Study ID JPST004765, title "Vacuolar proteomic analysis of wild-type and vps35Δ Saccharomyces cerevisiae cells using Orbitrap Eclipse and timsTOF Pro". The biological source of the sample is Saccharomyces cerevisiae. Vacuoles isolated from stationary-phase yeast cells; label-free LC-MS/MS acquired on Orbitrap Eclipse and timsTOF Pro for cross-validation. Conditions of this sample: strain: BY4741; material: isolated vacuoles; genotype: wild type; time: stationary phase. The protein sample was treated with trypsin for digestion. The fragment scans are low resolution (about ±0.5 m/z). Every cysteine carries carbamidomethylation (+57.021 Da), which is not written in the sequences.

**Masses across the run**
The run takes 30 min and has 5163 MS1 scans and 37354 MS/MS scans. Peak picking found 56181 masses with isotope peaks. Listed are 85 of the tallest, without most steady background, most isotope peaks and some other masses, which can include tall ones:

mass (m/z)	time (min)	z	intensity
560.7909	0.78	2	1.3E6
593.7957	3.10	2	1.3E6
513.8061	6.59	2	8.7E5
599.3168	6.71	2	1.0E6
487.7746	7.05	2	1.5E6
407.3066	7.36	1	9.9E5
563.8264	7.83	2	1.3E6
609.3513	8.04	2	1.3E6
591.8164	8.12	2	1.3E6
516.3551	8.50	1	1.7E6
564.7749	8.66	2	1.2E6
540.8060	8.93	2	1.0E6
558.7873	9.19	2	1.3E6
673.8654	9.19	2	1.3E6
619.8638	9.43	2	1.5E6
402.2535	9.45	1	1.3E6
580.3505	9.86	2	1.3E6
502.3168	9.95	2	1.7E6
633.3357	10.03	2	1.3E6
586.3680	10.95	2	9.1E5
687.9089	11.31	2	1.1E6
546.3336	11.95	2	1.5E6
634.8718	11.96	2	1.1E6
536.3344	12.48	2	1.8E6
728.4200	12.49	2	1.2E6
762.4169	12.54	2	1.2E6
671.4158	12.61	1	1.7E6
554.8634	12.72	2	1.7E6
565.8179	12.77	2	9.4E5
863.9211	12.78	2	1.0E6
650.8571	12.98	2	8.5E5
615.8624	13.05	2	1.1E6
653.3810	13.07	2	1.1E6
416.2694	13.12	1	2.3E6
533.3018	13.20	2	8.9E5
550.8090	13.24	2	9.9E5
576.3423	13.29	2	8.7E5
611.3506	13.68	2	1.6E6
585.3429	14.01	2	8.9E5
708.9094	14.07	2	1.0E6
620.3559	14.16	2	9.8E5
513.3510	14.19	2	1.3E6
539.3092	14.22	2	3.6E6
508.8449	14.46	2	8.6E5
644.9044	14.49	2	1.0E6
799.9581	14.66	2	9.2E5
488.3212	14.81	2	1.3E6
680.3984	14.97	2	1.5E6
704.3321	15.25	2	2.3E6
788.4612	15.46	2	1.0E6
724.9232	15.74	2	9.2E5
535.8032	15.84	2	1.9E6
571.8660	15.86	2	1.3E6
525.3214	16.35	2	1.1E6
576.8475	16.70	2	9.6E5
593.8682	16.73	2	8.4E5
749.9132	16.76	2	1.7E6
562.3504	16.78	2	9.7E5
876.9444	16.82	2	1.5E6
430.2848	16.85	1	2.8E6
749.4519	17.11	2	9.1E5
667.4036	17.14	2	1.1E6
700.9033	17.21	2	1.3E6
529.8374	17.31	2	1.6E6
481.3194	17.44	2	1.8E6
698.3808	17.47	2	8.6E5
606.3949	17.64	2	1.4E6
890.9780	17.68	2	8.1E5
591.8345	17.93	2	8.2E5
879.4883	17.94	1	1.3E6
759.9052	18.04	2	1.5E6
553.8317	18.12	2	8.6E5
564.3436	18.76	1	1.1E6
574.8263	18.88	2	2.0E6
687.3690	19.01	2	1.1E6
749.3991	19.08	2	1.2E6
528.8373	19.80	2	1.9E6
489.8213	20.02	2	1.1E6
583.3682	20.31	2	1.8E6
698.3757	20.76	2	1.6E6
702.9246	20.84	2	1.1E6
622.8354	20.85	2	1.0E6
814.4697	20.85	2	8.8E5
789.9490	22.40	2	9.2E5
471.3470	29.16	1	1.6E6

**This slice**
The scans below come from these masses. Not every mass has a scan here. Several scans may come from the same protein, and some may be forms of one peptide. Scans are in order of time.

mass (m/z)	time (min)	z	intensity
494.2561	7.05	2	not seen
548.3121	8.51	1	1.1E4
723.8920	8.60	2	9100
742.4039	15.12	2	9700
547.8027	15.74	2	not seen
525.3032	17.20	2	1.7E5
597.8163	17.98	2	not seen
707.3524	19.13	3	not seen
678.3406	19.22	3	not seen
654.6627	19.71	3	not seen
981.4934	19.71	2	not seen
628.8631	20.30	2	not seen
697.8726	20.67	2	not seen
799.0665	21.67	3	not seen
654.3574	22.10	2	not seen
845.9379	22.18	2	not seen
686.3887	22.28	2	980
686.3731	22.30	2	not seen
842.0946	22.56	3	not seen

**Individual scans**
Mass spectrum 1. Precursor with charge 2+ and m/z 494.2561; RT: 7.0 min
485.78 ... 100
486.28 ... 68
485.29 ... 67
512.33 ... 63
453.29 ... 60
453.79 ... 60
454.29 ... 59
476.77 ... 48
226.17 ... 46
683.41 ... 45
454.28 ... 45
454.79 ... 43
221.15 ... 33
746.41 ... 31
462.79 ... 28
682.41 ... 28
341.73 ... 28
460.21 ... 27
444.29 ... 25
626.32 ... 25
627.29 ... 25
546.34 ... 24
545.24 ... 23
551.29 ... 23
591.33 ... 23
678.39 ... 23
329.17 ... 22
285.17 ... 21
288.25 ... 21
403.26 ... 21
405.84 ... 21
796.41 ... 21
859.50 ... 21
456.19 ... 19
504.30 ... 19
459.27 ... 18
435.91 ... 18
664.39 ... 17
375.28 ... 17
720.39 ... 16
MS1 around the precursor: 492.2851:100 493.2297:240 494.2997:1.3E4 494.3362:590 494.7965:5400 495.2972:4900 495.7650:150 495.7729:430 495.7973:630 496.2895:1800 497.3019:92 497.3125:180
Match: QLSM(ox)HSIR
Confidence: high
Runners-up: none
Source protein: Vacuolar aminopeptidase 1 (APE1, P14904)
Peak assignments:
| m/z | ion |
|---|---|
| 288.25 | y2 |
| 329.17 | b3 |
| 375.28 | y3 |
| 459.27 | b4-NH3 |
| 485.29 | precursor-H2O++ |
| 512.33 | y4 |
| 682.41 | b6-H2O |
| 746.41 | y6 |
| 796.41 | b7-NH3 |
| 859.50 | y7 |

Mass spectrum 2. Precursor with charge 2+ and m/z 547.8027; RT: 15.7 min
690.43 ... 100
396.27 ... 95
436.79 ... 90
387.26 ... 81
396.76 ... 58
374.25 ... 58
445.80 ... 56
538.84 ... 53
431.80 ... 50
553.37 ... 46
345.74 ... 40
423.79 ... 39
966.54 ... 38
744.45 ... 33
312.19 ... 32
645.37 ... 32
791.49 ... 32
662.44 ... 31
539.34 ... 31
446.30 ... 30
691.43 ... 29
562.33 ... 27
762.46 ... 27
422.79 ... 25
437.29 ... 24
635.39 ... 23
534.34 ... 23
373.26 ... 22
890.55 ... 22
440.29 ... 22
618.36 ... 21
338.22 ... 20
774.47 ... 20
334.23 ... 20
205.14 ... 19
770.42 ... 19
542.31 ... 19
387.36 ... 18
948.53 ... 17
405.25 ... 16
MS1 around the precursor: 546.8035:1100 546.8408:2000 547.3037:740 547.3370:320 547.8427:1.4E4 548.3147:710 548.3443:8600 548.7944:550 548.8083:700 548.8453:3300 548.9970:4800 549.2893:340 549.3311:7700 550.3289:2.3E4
Match: KPVDLHTVW
Confidence: high
Runners-up: none
Source protein: Vacuolar aminopeptidase 1 (APE1, P14904)
Peak assignments:
| m/z | ion |
|---|---|
| 205.14 | y1 |
| 345.74 | b6++ |
| 387.36 | y3-H2O or b7-H2O++ |
| 396.27 | b7++ |
| 405.25 | y3 |
| 440.29 | b4 |
| 445.80 | b8++ |
| 538.84 | precursor-H2O++ |
| 542.31 | y4 |
| 553.37 | b5 |
| 690.43 | b6 |
| 691.43 | b6 13C |
| 770.42 | y6 |
| 774.47 | b7-NH3 |
| 791.49 | b7 |
| 890.55 | b8 |
| 948.53 | y8-H2O |
| 966.54 | y8 |

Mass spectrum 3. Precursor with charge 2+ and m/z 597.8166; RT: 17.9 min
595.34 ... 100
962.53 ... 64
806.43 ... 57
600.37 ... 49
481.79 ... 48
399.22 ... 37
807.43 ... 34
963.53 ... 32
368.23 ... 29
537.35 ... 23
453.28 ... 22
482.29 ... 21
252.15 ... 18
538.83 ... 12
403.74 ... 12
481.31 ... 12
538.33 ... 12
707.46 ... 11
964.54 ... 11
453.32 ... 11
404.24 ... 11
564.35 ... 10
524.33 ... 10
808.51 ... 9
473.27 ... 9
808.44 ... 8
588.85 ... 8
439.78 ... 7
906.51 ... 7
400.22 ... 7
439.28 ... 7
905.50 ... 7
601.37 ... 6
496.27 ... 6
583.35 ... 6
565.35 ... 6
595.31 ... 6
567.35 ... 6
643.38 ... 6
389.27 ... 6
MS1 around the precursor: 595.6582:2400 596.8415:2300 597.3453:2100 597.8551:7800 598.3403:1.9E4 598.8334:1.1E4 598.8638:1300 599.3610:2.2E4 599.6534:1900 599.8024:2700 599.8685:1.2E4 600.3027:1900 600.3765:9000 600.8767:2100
Match: NHFPVPNVGIT
Confidence: high
Runners-up: none
Source protein: Vacuolar aminopeptidase 1 (APE1, P14904)
Peak assignments:
| m/z | ion |
|---|---|
| 252.15 | b2 |
| 389.27 | y4 |
| 399.22 | b3 |
| 400.22 | b3 13C |
| 403.74 | b7++ |
| 453.28 | b8++ |
| 481.79 | b9++ |
| 496.27 | b4 |
| 567.35 | a5 |
| 583.35 | y6-NH3 |
| 588.85 | precursor-H2O++ |
| 595.34 | b5 |
| 600.37 | y6 |
| 601.37 | y6 13C |
| 806.43 | b7 |
| 807.43 | b7 13C |
| 905.50 | b8 |
| 962.53 | b9 |
| 963.53 | b9 13C |

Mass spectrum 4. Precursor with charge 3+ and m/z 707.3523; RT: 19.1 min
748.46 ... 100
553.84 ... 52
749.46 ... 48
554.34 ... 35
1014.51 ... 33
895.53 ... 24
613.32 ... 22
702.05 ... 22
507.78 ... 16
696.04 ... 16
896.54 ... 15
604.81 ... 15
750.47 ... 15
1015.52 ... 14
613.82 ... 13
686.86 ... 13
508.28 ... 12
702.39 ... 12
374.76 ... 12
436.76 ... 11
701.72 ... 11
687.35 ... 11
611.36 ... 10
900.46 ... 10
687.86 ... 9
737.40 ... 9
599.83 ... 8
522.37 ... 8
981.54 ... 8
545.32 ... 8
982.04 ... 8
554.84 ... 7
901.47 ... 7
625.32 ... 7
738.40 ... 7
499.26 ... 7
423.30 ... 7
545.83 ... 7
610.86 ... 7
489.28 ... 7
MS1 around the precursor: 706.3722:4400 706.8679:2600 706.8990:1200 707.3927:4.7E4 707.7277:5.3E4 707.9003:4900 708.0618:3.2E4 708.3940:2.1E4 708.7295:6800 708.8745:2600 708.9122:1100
Match: SADVNHLYNPNFPEVYLK
Confidence: fairly high
Runners-up: none
Source protein: Vacuolar aminopeptidase 1 (APE1, P14904)
Peak assignments:
| m/z | ion |
|---|---|
| 374.76 | y6++ |
| 423.30 | y3 |
| 507.78 | b9++ |
| 522.37 | y4 |
| 553.84 | y9++ |
| 610.86 | y10++ |
| 613.32 | b11++ |
| 686.86 | b12++ |
| 701.72 | precursor-H2O+++ |
| 737.40 | b7 |
| 748.46 | y6 |
| 749.46 | y6 13C |
| 895.53 | y7 |
| 896.54 | y7 13C |
| 900.46 | b8 |
| 981.54 | y16++ |
| 1014.51 | b9 |
| 1015.52 | b9 13C |

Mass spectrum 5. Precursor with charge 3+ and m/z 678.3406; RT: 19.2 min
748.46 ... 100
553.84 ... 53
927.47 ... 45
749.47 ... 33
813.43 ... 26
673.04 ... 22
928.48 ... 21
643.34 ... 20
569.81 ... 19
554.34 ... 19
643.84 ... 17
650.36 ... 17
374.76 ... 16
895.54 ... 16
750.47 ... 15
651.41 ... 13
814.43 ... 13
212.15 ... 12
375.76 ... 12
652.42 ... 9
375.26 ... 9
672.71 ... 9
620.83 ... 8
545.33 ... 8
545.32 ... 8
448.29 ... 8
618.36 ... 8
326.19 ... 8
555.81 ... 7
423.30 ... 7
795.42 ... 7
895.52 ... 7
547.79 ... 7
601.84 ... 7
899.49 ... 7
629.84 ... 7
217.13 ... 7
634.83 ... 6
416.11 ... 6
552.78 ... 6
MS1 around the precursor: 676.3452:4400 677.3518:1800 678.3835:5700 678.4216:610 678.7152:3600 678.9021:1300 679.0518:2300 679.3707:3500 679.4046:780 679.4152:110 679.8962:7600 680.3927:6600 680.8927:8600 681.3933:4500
Compared with scan 4, the neutral mass is about 87.04 Da lighter. Shared peaks include that scan's y3, y6, y6++, y7 and y9++. Shifted by that mass, divided by the ion's charge: scan 4's b7 to 650.36 (b6 here), b8 to 813.43 (b7 here), b9 to 927.47 (b8 here), b11++ to 569.81 (b10++ here), b12++ to 643.34 (b11++ here).
Match: ADVNHLYNPNFPEVYLK
Confidence: fairly high
Runners-up: none
Source protein: Vacuolar aminopeptidase 1 (APE1, P14904)
Peak assignments:
| m/z | ion |
|---|---|
| 212.15 | y3++ |
| 374.76 | y6++ |
| 423.30 | y3 |
| 448.29 | y7++ |
| 553.84 | y9++ |
| 569.81 | b10++ |
| 601.84 | y10-H2O++ |
| 643.34 | b11++ |
| 650.36 | b6 |
| 651.41 | y5 |
| 672.71 | precursor-H2O+++ |
| 748.46 | y6 |
| 749.47 | y6 13C |
| 795.42 | b7-H2O |
| 813.43 | b7 |
| 814.43 | b7 13C |
| 895.54 | y7 |
| 927.47 | b8 |
| 928.48 | b8 13C |

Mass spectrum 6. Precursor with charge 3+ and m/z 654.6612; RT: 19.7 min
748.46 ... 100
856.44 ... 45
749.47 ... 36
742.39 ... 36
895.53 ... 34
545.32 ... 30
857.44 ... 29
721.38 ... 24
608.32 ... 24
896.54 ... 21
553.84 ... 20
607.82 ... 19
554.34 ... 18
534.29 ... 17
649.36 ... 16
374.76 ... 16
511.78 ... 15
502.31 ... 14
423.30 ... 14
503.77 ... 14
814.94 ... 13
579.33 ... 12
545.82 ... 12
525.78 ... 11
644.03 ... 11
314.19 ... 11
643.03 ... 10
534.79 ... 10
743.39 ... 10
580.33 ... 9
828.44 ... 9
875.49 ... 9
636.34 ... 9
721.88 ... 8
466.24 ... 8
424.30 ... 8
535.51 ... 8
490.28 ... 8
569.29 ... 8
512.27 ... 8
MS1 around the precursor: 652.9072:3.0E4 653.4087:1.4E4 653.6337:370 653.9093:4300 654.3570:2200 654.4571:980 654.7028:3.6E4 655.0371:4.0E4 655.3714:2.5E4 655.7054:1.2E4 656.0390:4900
Against scan 5, the neutral mass is about 71.04 Da lighter. The peaks in common include that scan's y3, y6, y6++, y7 and y9++. Shifted by that mass, divided by the ion's charge: that scan's b6 to 579.33 (b5 here), b7 to 742.39 (b6 here), b8 to 856.44 (b7 here), b10++ to 534.29 (b9++ here), b11++ to 607.82 (b10++ here).
Match: DVNHLYNPNFPEVYLK
Confidence: fairly high
Runners-up: none
Source protein: Vacuolar aminopeptidase 1 (APE1, P14904)
Peak assignments:
| m/z | ion |
|---|---|
| 374.76 | y6++ |
| 423.30 | y3 |
| 466.24 | b4 |
| 534.29 | b9++ |
| 553.84 | y9++ |
| 579.33 | b5 |
| 607.82 | b10++ |
| 742.39 | b6 |
| 743.39 | b6 13C |
| 748.46 | y6 |
| 749.47 | y6 13C |
| 828.44 | a7 |
| 856.44 | b7 |
| 857.44 | b7 13C |
| 895.53 | y7 |
| 896.54 | y7 13C |

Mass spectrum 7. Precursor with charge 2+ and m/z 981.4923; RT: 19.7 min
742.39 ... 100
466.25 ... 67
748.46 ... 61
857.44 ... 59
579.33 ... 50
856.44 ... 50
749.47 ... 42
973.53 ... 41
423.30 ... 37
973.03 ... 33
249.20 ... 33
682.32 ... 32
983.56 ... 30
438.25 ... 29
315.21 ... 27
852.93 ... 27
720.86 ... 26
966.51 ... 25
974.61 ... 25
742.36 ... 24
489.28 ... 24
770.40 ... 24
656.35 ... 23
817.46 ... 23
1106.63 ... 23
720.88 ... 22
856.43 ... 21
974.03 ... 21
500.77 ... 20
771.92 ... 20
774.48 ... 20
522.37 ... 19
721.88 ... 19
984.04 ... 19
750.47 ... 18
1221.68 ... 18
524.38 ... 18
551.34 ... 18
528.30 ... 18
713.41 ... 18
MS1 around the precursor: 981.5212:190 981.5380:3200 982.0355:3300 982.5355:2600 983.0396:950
Same neutral mass as scan 6, in a different charge state and at about the same time. Shared peaks include scan 6's b4, b5, b6, b7, y3 and y6.
Match: DVNHLYNPNFPEVYLK
Confidence: high
Runners-up: none
Source protein: Vacuolar aminopeptidase 1 (APE1, P14904)
Peak assignments:
| m/z | ion |
|---|---|
| 423.30 | y3 |
| 438.25 | a4 |
| 466.25 | b4 |
| 522.37 | y4 |
| 551.34 | a5 |
| 579.33 | b5 |
| 656.35 | b11++ |
| 720.86 | b12++ |
| 742.39 | b6 |
| 748.46 | y6 |
| 770.40 | b13++ |
| 817.46 | y13++ |
| 856.44 | b7 |
| 1106.63 | y9 |

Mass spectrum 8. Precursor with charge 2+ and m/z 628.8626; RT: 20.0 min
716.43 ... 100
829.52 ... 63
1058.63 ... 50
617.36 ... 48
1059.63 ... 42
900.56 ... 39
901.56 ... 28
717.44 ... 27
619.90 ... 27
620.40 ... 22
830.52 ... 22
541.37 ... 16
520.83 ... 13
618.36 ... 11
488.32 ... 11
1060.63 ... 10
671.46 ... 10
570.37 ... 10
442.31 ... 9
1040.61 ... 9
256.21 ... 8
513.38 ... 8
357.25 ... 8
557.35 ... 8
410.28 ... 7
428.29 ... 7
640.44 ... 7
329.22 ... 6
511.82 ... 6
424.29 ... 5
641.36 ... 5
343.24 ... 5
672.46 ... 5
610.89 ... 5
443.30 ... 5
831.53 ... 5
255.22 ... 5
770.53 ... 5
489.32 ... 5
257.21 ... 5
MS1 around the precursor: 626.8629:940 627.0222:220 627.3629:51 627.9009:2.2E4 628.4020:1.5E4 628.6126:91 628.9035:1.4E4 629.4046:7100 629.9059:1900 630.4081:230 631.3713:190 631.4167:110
Match: VVGTALVEELAR
Confidence: high
Runners-up: none
Source protein: Vacuolar aminopeptidase 1 (APE1, P14904)
Peak assignments:
| m/z | ion |
|---|---|
| 256.21 | b3 |
| 329.22 | a4 |
| 357.25 | b4 |
| 410.28 | b5-H2O |
| 428.29 | b5 |
| 488.32 | y4 |
| 489.32 | y4 13C |
| 513.38 | a6 |
| 520.83 | y10-H2O++ |
| 541.37 | b6 |
| 570.37 | y11-H2O++ |
| 617.36 | y5 |
| 618.36 | y5 13C |
| 619.90 | precursor-H2O++ |
| 640.44 | b7 |
| 716.43 | y6 |
| 717.44 | y6 13C |
| 829.52 | y7 |
| 830.52 | y7 13C |
| 900.56 | y8 |
| 901.56 | y8 13C |
| 1040.61 | y10-H2O |
| 1058.63 | y10 |
| 1059.63 | y10 13C |

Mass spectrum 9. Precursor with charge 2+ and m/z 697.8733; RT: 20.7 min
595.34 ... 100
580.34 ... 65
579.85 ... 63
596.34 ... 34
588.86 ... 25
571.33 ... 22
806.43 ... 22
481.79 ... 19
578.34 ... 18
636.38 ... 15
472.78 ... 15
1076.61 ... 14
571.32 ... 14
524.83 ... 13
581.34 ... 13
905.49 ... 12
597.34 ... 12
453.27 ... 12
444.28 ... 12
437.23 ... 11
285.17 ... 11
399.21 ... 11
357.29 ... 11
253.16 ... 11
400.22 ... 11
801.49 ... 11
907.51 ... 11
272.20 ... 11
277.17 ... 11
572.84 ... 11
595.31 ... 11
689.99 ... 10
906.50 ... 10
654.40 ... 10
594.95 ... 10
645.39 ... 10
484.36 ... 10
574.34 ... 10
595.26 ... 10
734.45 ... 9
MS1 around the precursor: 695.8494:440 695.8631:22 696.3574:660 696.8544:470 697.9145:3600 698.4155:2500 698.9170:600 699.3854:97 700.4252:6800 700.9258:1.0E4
Compared with scan 3, this peptide measures about 200.11 Da heavier. The peaks in common include that scan's b3, b5, b7, b8, b8++ and b9++.
Match: NHFPVPNVGITLS
Confidence: high
Runners-up: none
Source protein: Vacuolar aminopeptidase 1 (APE1, P14904)
Peak assignments:
| m/z | ion |
|---|---|
| 399.21 | b3 |
| 453.27 | b8++ |
| 481.79 | b9++ |
| 571.33 | y6-H2O |
| 578.34 | b5-NH3 |
| 579.85 | b11-H2O++ |
| 588.86 | b11++ |
| 595.34 | b5 |
| 596.34 | b5 13C |
| 645.39 | b12++ |
| 806.43 | b7 |
| 905.49 | b8 |

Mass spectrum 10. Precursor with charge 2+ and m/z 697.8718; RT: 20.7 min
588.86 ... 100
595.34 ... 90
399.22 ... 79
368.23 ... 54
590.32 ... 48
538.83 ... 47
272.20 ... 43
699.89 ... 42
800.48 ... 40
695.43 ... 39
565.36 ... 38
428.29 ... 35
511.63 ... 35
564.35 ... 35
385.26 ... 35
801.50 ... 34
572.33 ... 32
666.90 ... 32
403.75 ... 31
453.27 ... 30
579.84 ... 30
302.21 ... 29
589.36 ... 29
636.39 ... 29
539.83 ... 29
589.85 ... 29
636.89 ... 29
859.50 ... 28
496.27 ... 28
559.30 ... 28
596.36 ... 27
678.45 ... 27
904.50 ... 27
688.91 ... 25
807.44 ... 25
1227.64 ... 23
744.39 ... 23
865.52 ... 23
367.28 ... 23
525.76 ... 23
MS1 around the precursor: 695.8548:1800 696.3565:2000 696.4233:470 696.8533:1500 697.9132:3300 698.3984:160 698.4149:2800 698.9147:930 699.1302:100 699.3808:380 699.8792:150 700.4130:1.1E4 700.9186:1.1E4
The same precursor as scan 9 and at about the same time. The peaks in common include that scan's b3, b5, b8++ and b11++.
Match: NHFPVPNVGITLS
Confidence: high
Runners-up: none
Source protein: Vacuolar aminopeptidase 1 (APE1, P14904)
Peak assignments:
| m/z | ion |
|---|---|
| 302.21 | y3-H2O |
| 399.22 | b3 |
| 403.75 | b7++ |
| 453.27 | b8++ |
| 496.27 | b4 |
| 588.86 | b11++ |
| 589.36 | y6 |
| 595.34 | b5 |
| 596.36 | b5 13C |
| 688.91 | precursor-H2O++ |
| 800.48 | y8 |

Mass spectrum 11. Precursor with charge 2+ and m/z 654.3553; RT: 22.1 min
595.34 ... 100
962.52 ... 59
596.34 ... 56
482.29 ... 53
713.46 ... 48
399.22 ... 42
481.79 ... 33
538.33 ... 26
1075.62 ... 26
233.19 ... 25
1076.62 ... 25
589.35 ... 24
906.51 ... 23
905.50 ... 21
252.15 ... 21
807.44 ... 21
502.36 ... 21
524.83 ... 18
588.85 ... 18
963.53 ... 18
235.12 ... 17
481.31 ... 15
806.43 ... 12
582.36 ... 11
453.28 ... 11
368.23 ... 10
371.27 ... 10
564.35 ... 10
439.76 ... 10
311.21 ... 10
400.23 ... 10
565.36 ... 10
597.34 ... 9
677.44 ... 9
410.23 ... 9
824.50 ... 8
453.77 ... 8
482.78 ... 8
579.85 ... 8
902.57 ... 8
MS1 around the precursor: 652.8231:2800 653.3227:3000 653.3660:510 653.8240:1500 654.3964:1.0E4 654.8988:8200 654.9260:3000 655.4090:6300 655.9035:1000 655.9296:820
Against scan 10, the neutral mass is about 87.03 Da lighter. Shared peaks include that scan's b3, b5 and b8++. Moved by the same mass: scan 10's y6 to 502.36 (y5 here), y8 to 713.46 (y7 here).
Match: NHFPVPNVGITL
Confidence: high
Runners-up: none
Source protein: Vacuolar aminopeptidase 1 (APE1, P14904)
Peak assignments:
| m/z | ion |
|---|---|
| 233.19 | y2 |
| 235.12 | b2-NH3 |
| 252.15 | b2 |
| 371.27 | a3 |
| 399.22 | b3 |
| 400.23 | b3 13C |
| 453.28 | b8++ |
| 481.79 | b9++ |
| 502.36 | y5 |
| 538.33 | b10++ |
| 579.85 | b11-H2O++ |
| 595.34 | b5 |
| 713.46 | y7 |
| 806.43 | b7 |
| 905.50 | b8 |
| 962.52 | b9 |
| 963.53 | b9 13C |
| 1075.62 | b10 |

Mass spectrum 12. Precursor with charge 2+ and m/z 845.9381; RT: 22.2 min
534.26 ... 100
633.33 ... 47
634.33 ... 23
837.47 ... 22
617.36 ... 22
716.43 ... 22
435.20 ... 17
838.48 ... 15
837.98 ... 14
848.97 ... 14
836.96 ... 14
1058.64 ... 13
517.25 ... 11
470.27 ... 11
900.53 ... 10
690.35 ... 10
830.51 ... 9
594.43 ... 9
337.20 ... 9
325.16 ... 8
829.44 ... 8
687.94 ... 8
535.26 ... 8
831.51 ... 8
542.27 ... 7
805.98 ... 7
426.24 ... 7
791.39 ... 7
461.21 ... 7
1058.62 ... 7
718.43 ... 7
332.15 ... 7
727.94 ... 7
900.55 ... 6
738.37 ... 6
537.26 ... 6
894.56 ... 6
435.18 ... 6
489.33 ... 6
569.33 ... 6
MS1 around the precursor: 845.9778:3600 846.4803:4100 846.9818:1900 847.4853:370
Compared with scan 8, the neutral mass is about 434.15 Da heavier. The peaks in common include scan 8's y5, y6, y7, y8 and y10. Shifted by that mass: scan 8's b3 to 690.35 (b7 here), b4 to 791.39 (b8 here).
Match: M(ox)ATDVVGTALVEELAR
Confidence: high
Runners-up: none
Source protein: Vacuolar aminopeptidase 1 (APE1, P14904)
Peak assignments:
| m/z | ion |
|---|---|
| 435.20 | b4 |
| 470.27 | y4-H2O |
| 517.25 | b5-NH3 |
| 534.26 | b5 |
| 535.26 | b5 13C |
| 617.36 | y5 |
| 633.33 | b6 |
| 634.33 | b6 13C |
| 690.35 | b7 |
| 716.43 | y6 |
| 727.94 | y14-H2O++ |
| 791.39 | b8 |
| 829.44 | y7 |
| 836.96 | precursor-H2O++ |
| 900.53 | y8 |
| 1058.64 | y10 |

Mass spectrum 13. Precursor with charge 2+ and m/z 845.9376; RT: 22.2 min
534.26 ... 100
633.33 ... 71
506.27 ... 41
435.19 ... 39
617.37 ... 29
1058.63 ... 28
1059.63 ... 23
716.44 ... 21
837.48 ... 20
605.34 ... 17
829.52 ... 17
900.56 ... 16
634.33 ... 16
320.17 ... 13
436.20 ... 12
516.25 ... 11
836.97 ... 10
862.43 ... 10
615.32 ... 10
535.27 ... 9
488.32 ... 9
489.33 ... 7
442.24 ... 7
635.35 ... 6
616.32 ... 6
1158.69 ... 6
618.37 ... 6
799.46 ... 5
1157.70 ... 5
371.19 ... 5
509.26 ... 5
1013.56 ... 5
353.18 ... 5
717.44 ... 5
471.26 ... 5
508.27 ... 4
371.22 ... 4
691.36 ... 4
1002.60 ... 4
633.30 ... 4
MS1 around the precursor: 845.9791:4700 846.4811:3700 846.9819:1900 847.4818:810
The same precursor as scan 12 and at about the same time. Recurring here: scan 12's b4, b5, b6, y5, y6, y7, y8 and y10.
Match: M(ox)ATDVVGTALVEELAR
Confidence: high
Runners-up: none
Source protein: Vacuolar aminopeptidase 1 (APE1, P14904)
Peak assignments:
| m/z | ion |
|---|---|
| 320.17 | b3 |
| 435.19 | b4 |
| 436.20 | b4 13C |
| 471.26 | y4-NH3 |
| 488.32 | y4 |
| 506.27 | a5 |
| 516.25 | b5-H2O |
| 534.26 | b5 |
| 535.27 | b5 13C |
| 605.34 | a6 |
| 615.32 | b6-H2O |
| 617.37 | y5 |
| 618.37 | y5 13C |
| 633.33 | b6 |
| 634.33 | b6 13C |
| 716.44 | y6 |
| 717.44 | y6 13C |
| 829.52 | y7 |
| 836.97 | precursor-H2O++ |
| 862.43 | b9 |
| 900.56 | y8 |
| 1058.63 | y10 |
| 1059.63 | y10 13C |
| 1157.70 | y11 |

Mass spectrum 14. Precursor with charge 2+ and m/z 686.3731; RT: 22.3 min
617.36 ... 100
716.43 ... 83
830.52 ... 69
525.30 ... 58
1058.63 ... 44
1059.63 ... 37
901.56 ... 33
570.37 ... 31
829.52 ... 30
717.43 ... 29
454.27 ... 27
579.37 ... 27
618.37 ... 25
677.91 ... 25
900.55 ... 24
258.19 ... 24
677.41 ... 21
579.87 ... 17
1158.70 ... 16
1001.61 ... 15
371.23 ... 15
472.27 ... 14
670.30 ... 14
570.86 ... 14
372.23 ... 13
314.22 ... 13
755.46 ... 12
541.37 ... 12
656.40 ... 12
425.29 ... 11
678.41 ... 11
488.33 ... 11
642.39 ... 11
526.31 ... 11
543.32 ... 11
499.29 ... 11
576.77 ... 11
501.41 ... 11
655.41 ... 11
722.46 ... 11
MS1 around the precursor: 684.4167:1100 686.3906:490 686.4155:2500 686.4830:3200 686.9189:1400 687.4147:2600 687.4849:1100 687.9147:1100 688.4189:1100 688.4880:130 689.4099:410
Compared with scan 8, the neutral mass is about 115.02 Da heavier. Recurring here: scan 8's y4, y5, y6, y7, y8 and y10. Moved by the same mass: that scan's b3 to 371.23 (b4 here), b4 to 472.27 (b5 here), b5 to 543.32 (b6 here), b6 to 656.40 (b7 here), b7 to 755.46 (b8 here).
Match: DVVGTALVEELAR
Confidence: fairly high
Runners-up: none
Source protein: Vacuolar aminopeptidase 1 (APE1, P14904)
Peak assignments:
| m/z | ion |
|---|---|
| 314.22 | b3 |
| 371.23 | b4 |
| 454.27 | b5-H2O |
| 472.27 | b5 |
| 488.33 | y4 |
| 501.41 | y9++ |
| 525.30 | b6-H2O |
| 526.31 | b6-H2O 13C |
| 543.32 | b6 |
| 570.37 | y11-H2O++ |
| 579.37 | y11++ |
| 617.36 | y5 |
| 618.37 | y5 13C |
| 656.40 | b7 |
| 677.41 | precursor-H2O++ |
| 716.43 | y6 |
| 717.43 | y6 13C |
| 755.46 | b8 |
| 829.52 | y7 |
| 900.55 | y8 |
| 1001.61 | y9 |
| 1058.63 | y10 |
| 1059.63 | y10 13C |

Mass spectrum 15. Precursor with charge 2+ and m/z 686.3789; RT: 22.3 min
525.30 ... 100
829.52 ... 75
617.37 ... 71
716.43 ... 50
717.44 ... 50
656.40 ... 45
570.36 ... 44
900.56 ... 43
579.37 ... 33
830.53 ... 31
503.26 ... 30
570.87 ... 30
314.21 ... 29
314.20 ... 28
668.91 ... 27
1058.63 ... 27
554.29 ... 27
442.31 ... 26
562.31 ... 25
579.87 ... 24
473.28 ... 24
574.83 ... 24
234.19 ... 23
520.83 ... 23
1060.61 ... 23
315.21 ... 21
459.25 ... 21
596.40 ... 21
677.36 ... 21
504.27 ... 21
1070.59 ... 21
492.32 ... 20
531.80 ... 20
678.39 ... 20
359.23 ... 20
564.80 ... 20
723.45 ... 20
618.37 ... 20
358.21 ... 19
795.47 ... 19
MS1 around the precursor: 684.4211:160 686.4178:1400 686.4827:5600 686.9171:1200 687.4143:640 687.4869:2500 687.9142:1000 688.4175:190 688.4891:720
Same precursor as scan 14 and at about the same time. Recurring here: that scan's b3, b7, y5, y6, y7, y8, y10 and y11++.
Match: DVVGTALVEELAR
Confidence: high
Runners-up: none
Source protein: Vacuolar aminopeptidase 1 (APE1, P14904)
Peak assignments:
| m/z | ion |
|---|---|
| 314.21 | b3 |
| 359.23 | y3 |
| 520.83 | y10-H2O++ |
| 525.30 | b6-H2O |
| 579.37 | y11++ |
| 617.37 | y5 |
| 618.37 | y5 13C |
| 656.40 | b7 |
| 677.36 | precursor-H2O++ |
| 716.43 | y6 |
| 829.52 | y7 |
| 830.53 | y7 13C |
| 900.56 | y8 |
| 1058.63 | y10 |

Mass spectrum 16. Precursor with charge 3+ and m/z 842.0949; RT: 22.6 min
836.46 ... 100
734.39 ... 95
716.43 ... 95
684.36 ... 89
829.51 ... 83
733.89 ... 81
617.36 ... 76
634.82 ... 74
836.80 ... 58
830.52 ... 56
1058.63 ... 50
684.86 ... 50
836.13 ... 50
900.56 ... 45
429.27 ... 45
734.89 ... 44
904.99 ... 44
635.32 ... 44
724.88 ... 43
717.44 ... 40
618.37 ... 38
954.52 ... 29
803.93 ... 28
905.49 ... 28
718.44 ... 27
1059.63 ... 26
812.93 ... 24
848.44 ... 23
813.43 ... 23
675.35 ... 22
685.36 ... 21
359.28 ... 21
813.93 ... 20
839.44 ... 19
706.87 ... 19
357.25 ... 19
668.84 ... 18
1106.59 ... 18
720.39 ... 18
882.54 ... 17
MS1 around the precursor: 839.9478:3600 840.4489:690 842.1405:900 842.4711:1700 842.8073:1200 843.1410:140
Compared with scan 12, this peptide measures about 833.40 Da heavier. Recurring here: scan 12's y5, y6, y7, y8 and y10.
Match: LSLDPNGHM(ox)ATDVVGTALVEELAR
Confidence: fairly high
Runners-up: none
Source protein: Vacuolar aminopeptidase 1 (APE1, P14904)
Peak assignments:
| m/z | ion |
|---|---|
| 359.28 | y3 |
| 429.27 | b4 |
| 617.36 | y5 |
| 618.37 | y5 13C |
| 634.82 | b12++ |
| 675.35 | b13-H2O++ |
| 684.36 | b13++ |
| 716.43 | y6 |
| 717.44 | y6 13C |
| 733.89 | b14++ |
| 803.93 | b16-H2O++ |
| 812.93 | b16++ |
| 829.51 | y7 |
| 830.52 | y7 13C |
| 836.46 | precursor-H2O+++ |
| 839.44 | b17-H2O++ |
| 848.44 | b17++ |
| 882.54 | y8-H2O |
| 900.56 | y8 |
| 904.99 | b18++ |
| 954.52 | b19++ |
| 1058.63 | y10 |
| 1059.63 | y10 13C |

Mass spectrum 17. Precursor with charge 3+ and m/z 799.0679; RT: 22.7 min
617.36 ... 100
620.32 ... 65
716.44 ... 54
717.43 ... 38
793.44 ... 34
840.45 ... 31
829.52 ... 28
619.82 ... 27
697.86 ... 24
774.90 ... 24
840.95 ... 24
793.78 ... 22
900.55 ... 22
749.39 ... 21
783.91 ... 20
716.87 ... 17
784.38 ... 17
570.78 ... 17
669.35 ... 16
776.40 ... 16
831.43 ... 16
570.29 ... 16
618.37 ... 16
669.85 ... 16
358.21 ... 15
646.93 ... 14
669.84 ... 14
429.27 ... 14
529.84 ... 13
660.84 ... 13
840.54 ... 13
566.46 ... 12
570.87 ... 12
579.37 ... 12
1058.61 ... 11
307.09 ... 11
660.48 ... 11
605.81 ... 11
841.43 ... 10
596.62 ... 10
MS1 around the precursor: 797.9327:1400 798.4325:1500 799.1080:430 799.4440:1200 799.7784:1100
Compared with scan 15, this peptide measures about 1023.44 Da heavier. Shared peaks include that scan's y5, y6, y7, y8, y10 and y11++.
Match: SLDPNGHMATDVVGTALVEELAR
Confidence: fairly high
Runners-up: none
Source protein: Vacuolar aminopeptidase 1 (APE1, P14904)
Peak assignments:
| m/z | ion |
|---|---|
| 529.84 | y10++ |
| 570.29 | b11++ |
| 579.37 | y11++ |
| 617.36 | y5 |
| 618.37 | y5 13C |
| 619.82 | b12++ |
| 660.48 | b13-H2O++ |
| 669.35 | b13++ |
| 697.86 | b14++ |
| 716.44 | y6 |
| 774.90 | b16-H2O++ |
| 783.91 | b16++ |
| 793.44 | precursor-H2O+++ |
| 829.52 | y7 |
| 831.43 | b17-H2O++ |
| 840.45 | b17++ |
| 900.55 | y8 |
| 1058.61 | y10 |

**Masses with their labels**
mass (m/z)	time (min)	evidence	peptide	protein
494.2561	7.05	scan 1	QLSM(ox)HSIR	APE1
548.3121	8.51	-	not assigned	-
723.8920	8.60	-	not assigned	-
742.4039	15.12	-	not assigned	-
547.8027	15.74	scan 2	KPVDLHTVW	APE1
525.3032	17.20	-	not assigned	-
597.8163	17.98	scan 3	NHFPVPNVGIT	APE1
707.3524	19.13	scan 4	SADVNHLYNPNFPEVYLK	APE1
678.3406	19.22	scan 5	ADVNHLYNPNFPEVYLK	APE1
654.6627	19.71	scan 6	DVNHLYNPNFPEVYLK	APE1
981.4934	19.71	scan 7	DVNHLYNPNFPEVYLK	APE1
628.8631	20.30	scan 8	VVGTALVEELAR	APE1
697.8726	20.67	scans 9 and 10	NHFPVPNVGITLS	APE1
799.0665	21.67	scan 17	SLDPNGHMATDVVGTALVEELAR	APE1
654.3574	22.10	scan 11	NHFPVPNVGITL	APE1
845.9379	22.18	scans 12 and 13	M(ox)ATDVVGTALVEELAR	APE1
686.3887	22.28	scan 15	DVVGTALVEELAR	APE1
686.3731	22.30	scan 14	DVVGTALVEELAR	APE1
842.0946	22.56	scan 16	LSLDPNGHM(ox)ATDVVGTALVEELAR	APE1

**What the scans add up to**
- Scans 1, 2, 3, 4, 5, 6, 7, 8, 9, 10, 11, 12, 13, 14, 15, 16 and 17: 13 peptides of Vacuolar aminopeptidase 1 (APE1, P14904). These scans cover residues 368-376, 383-435 and 475-482 of its 514 residues.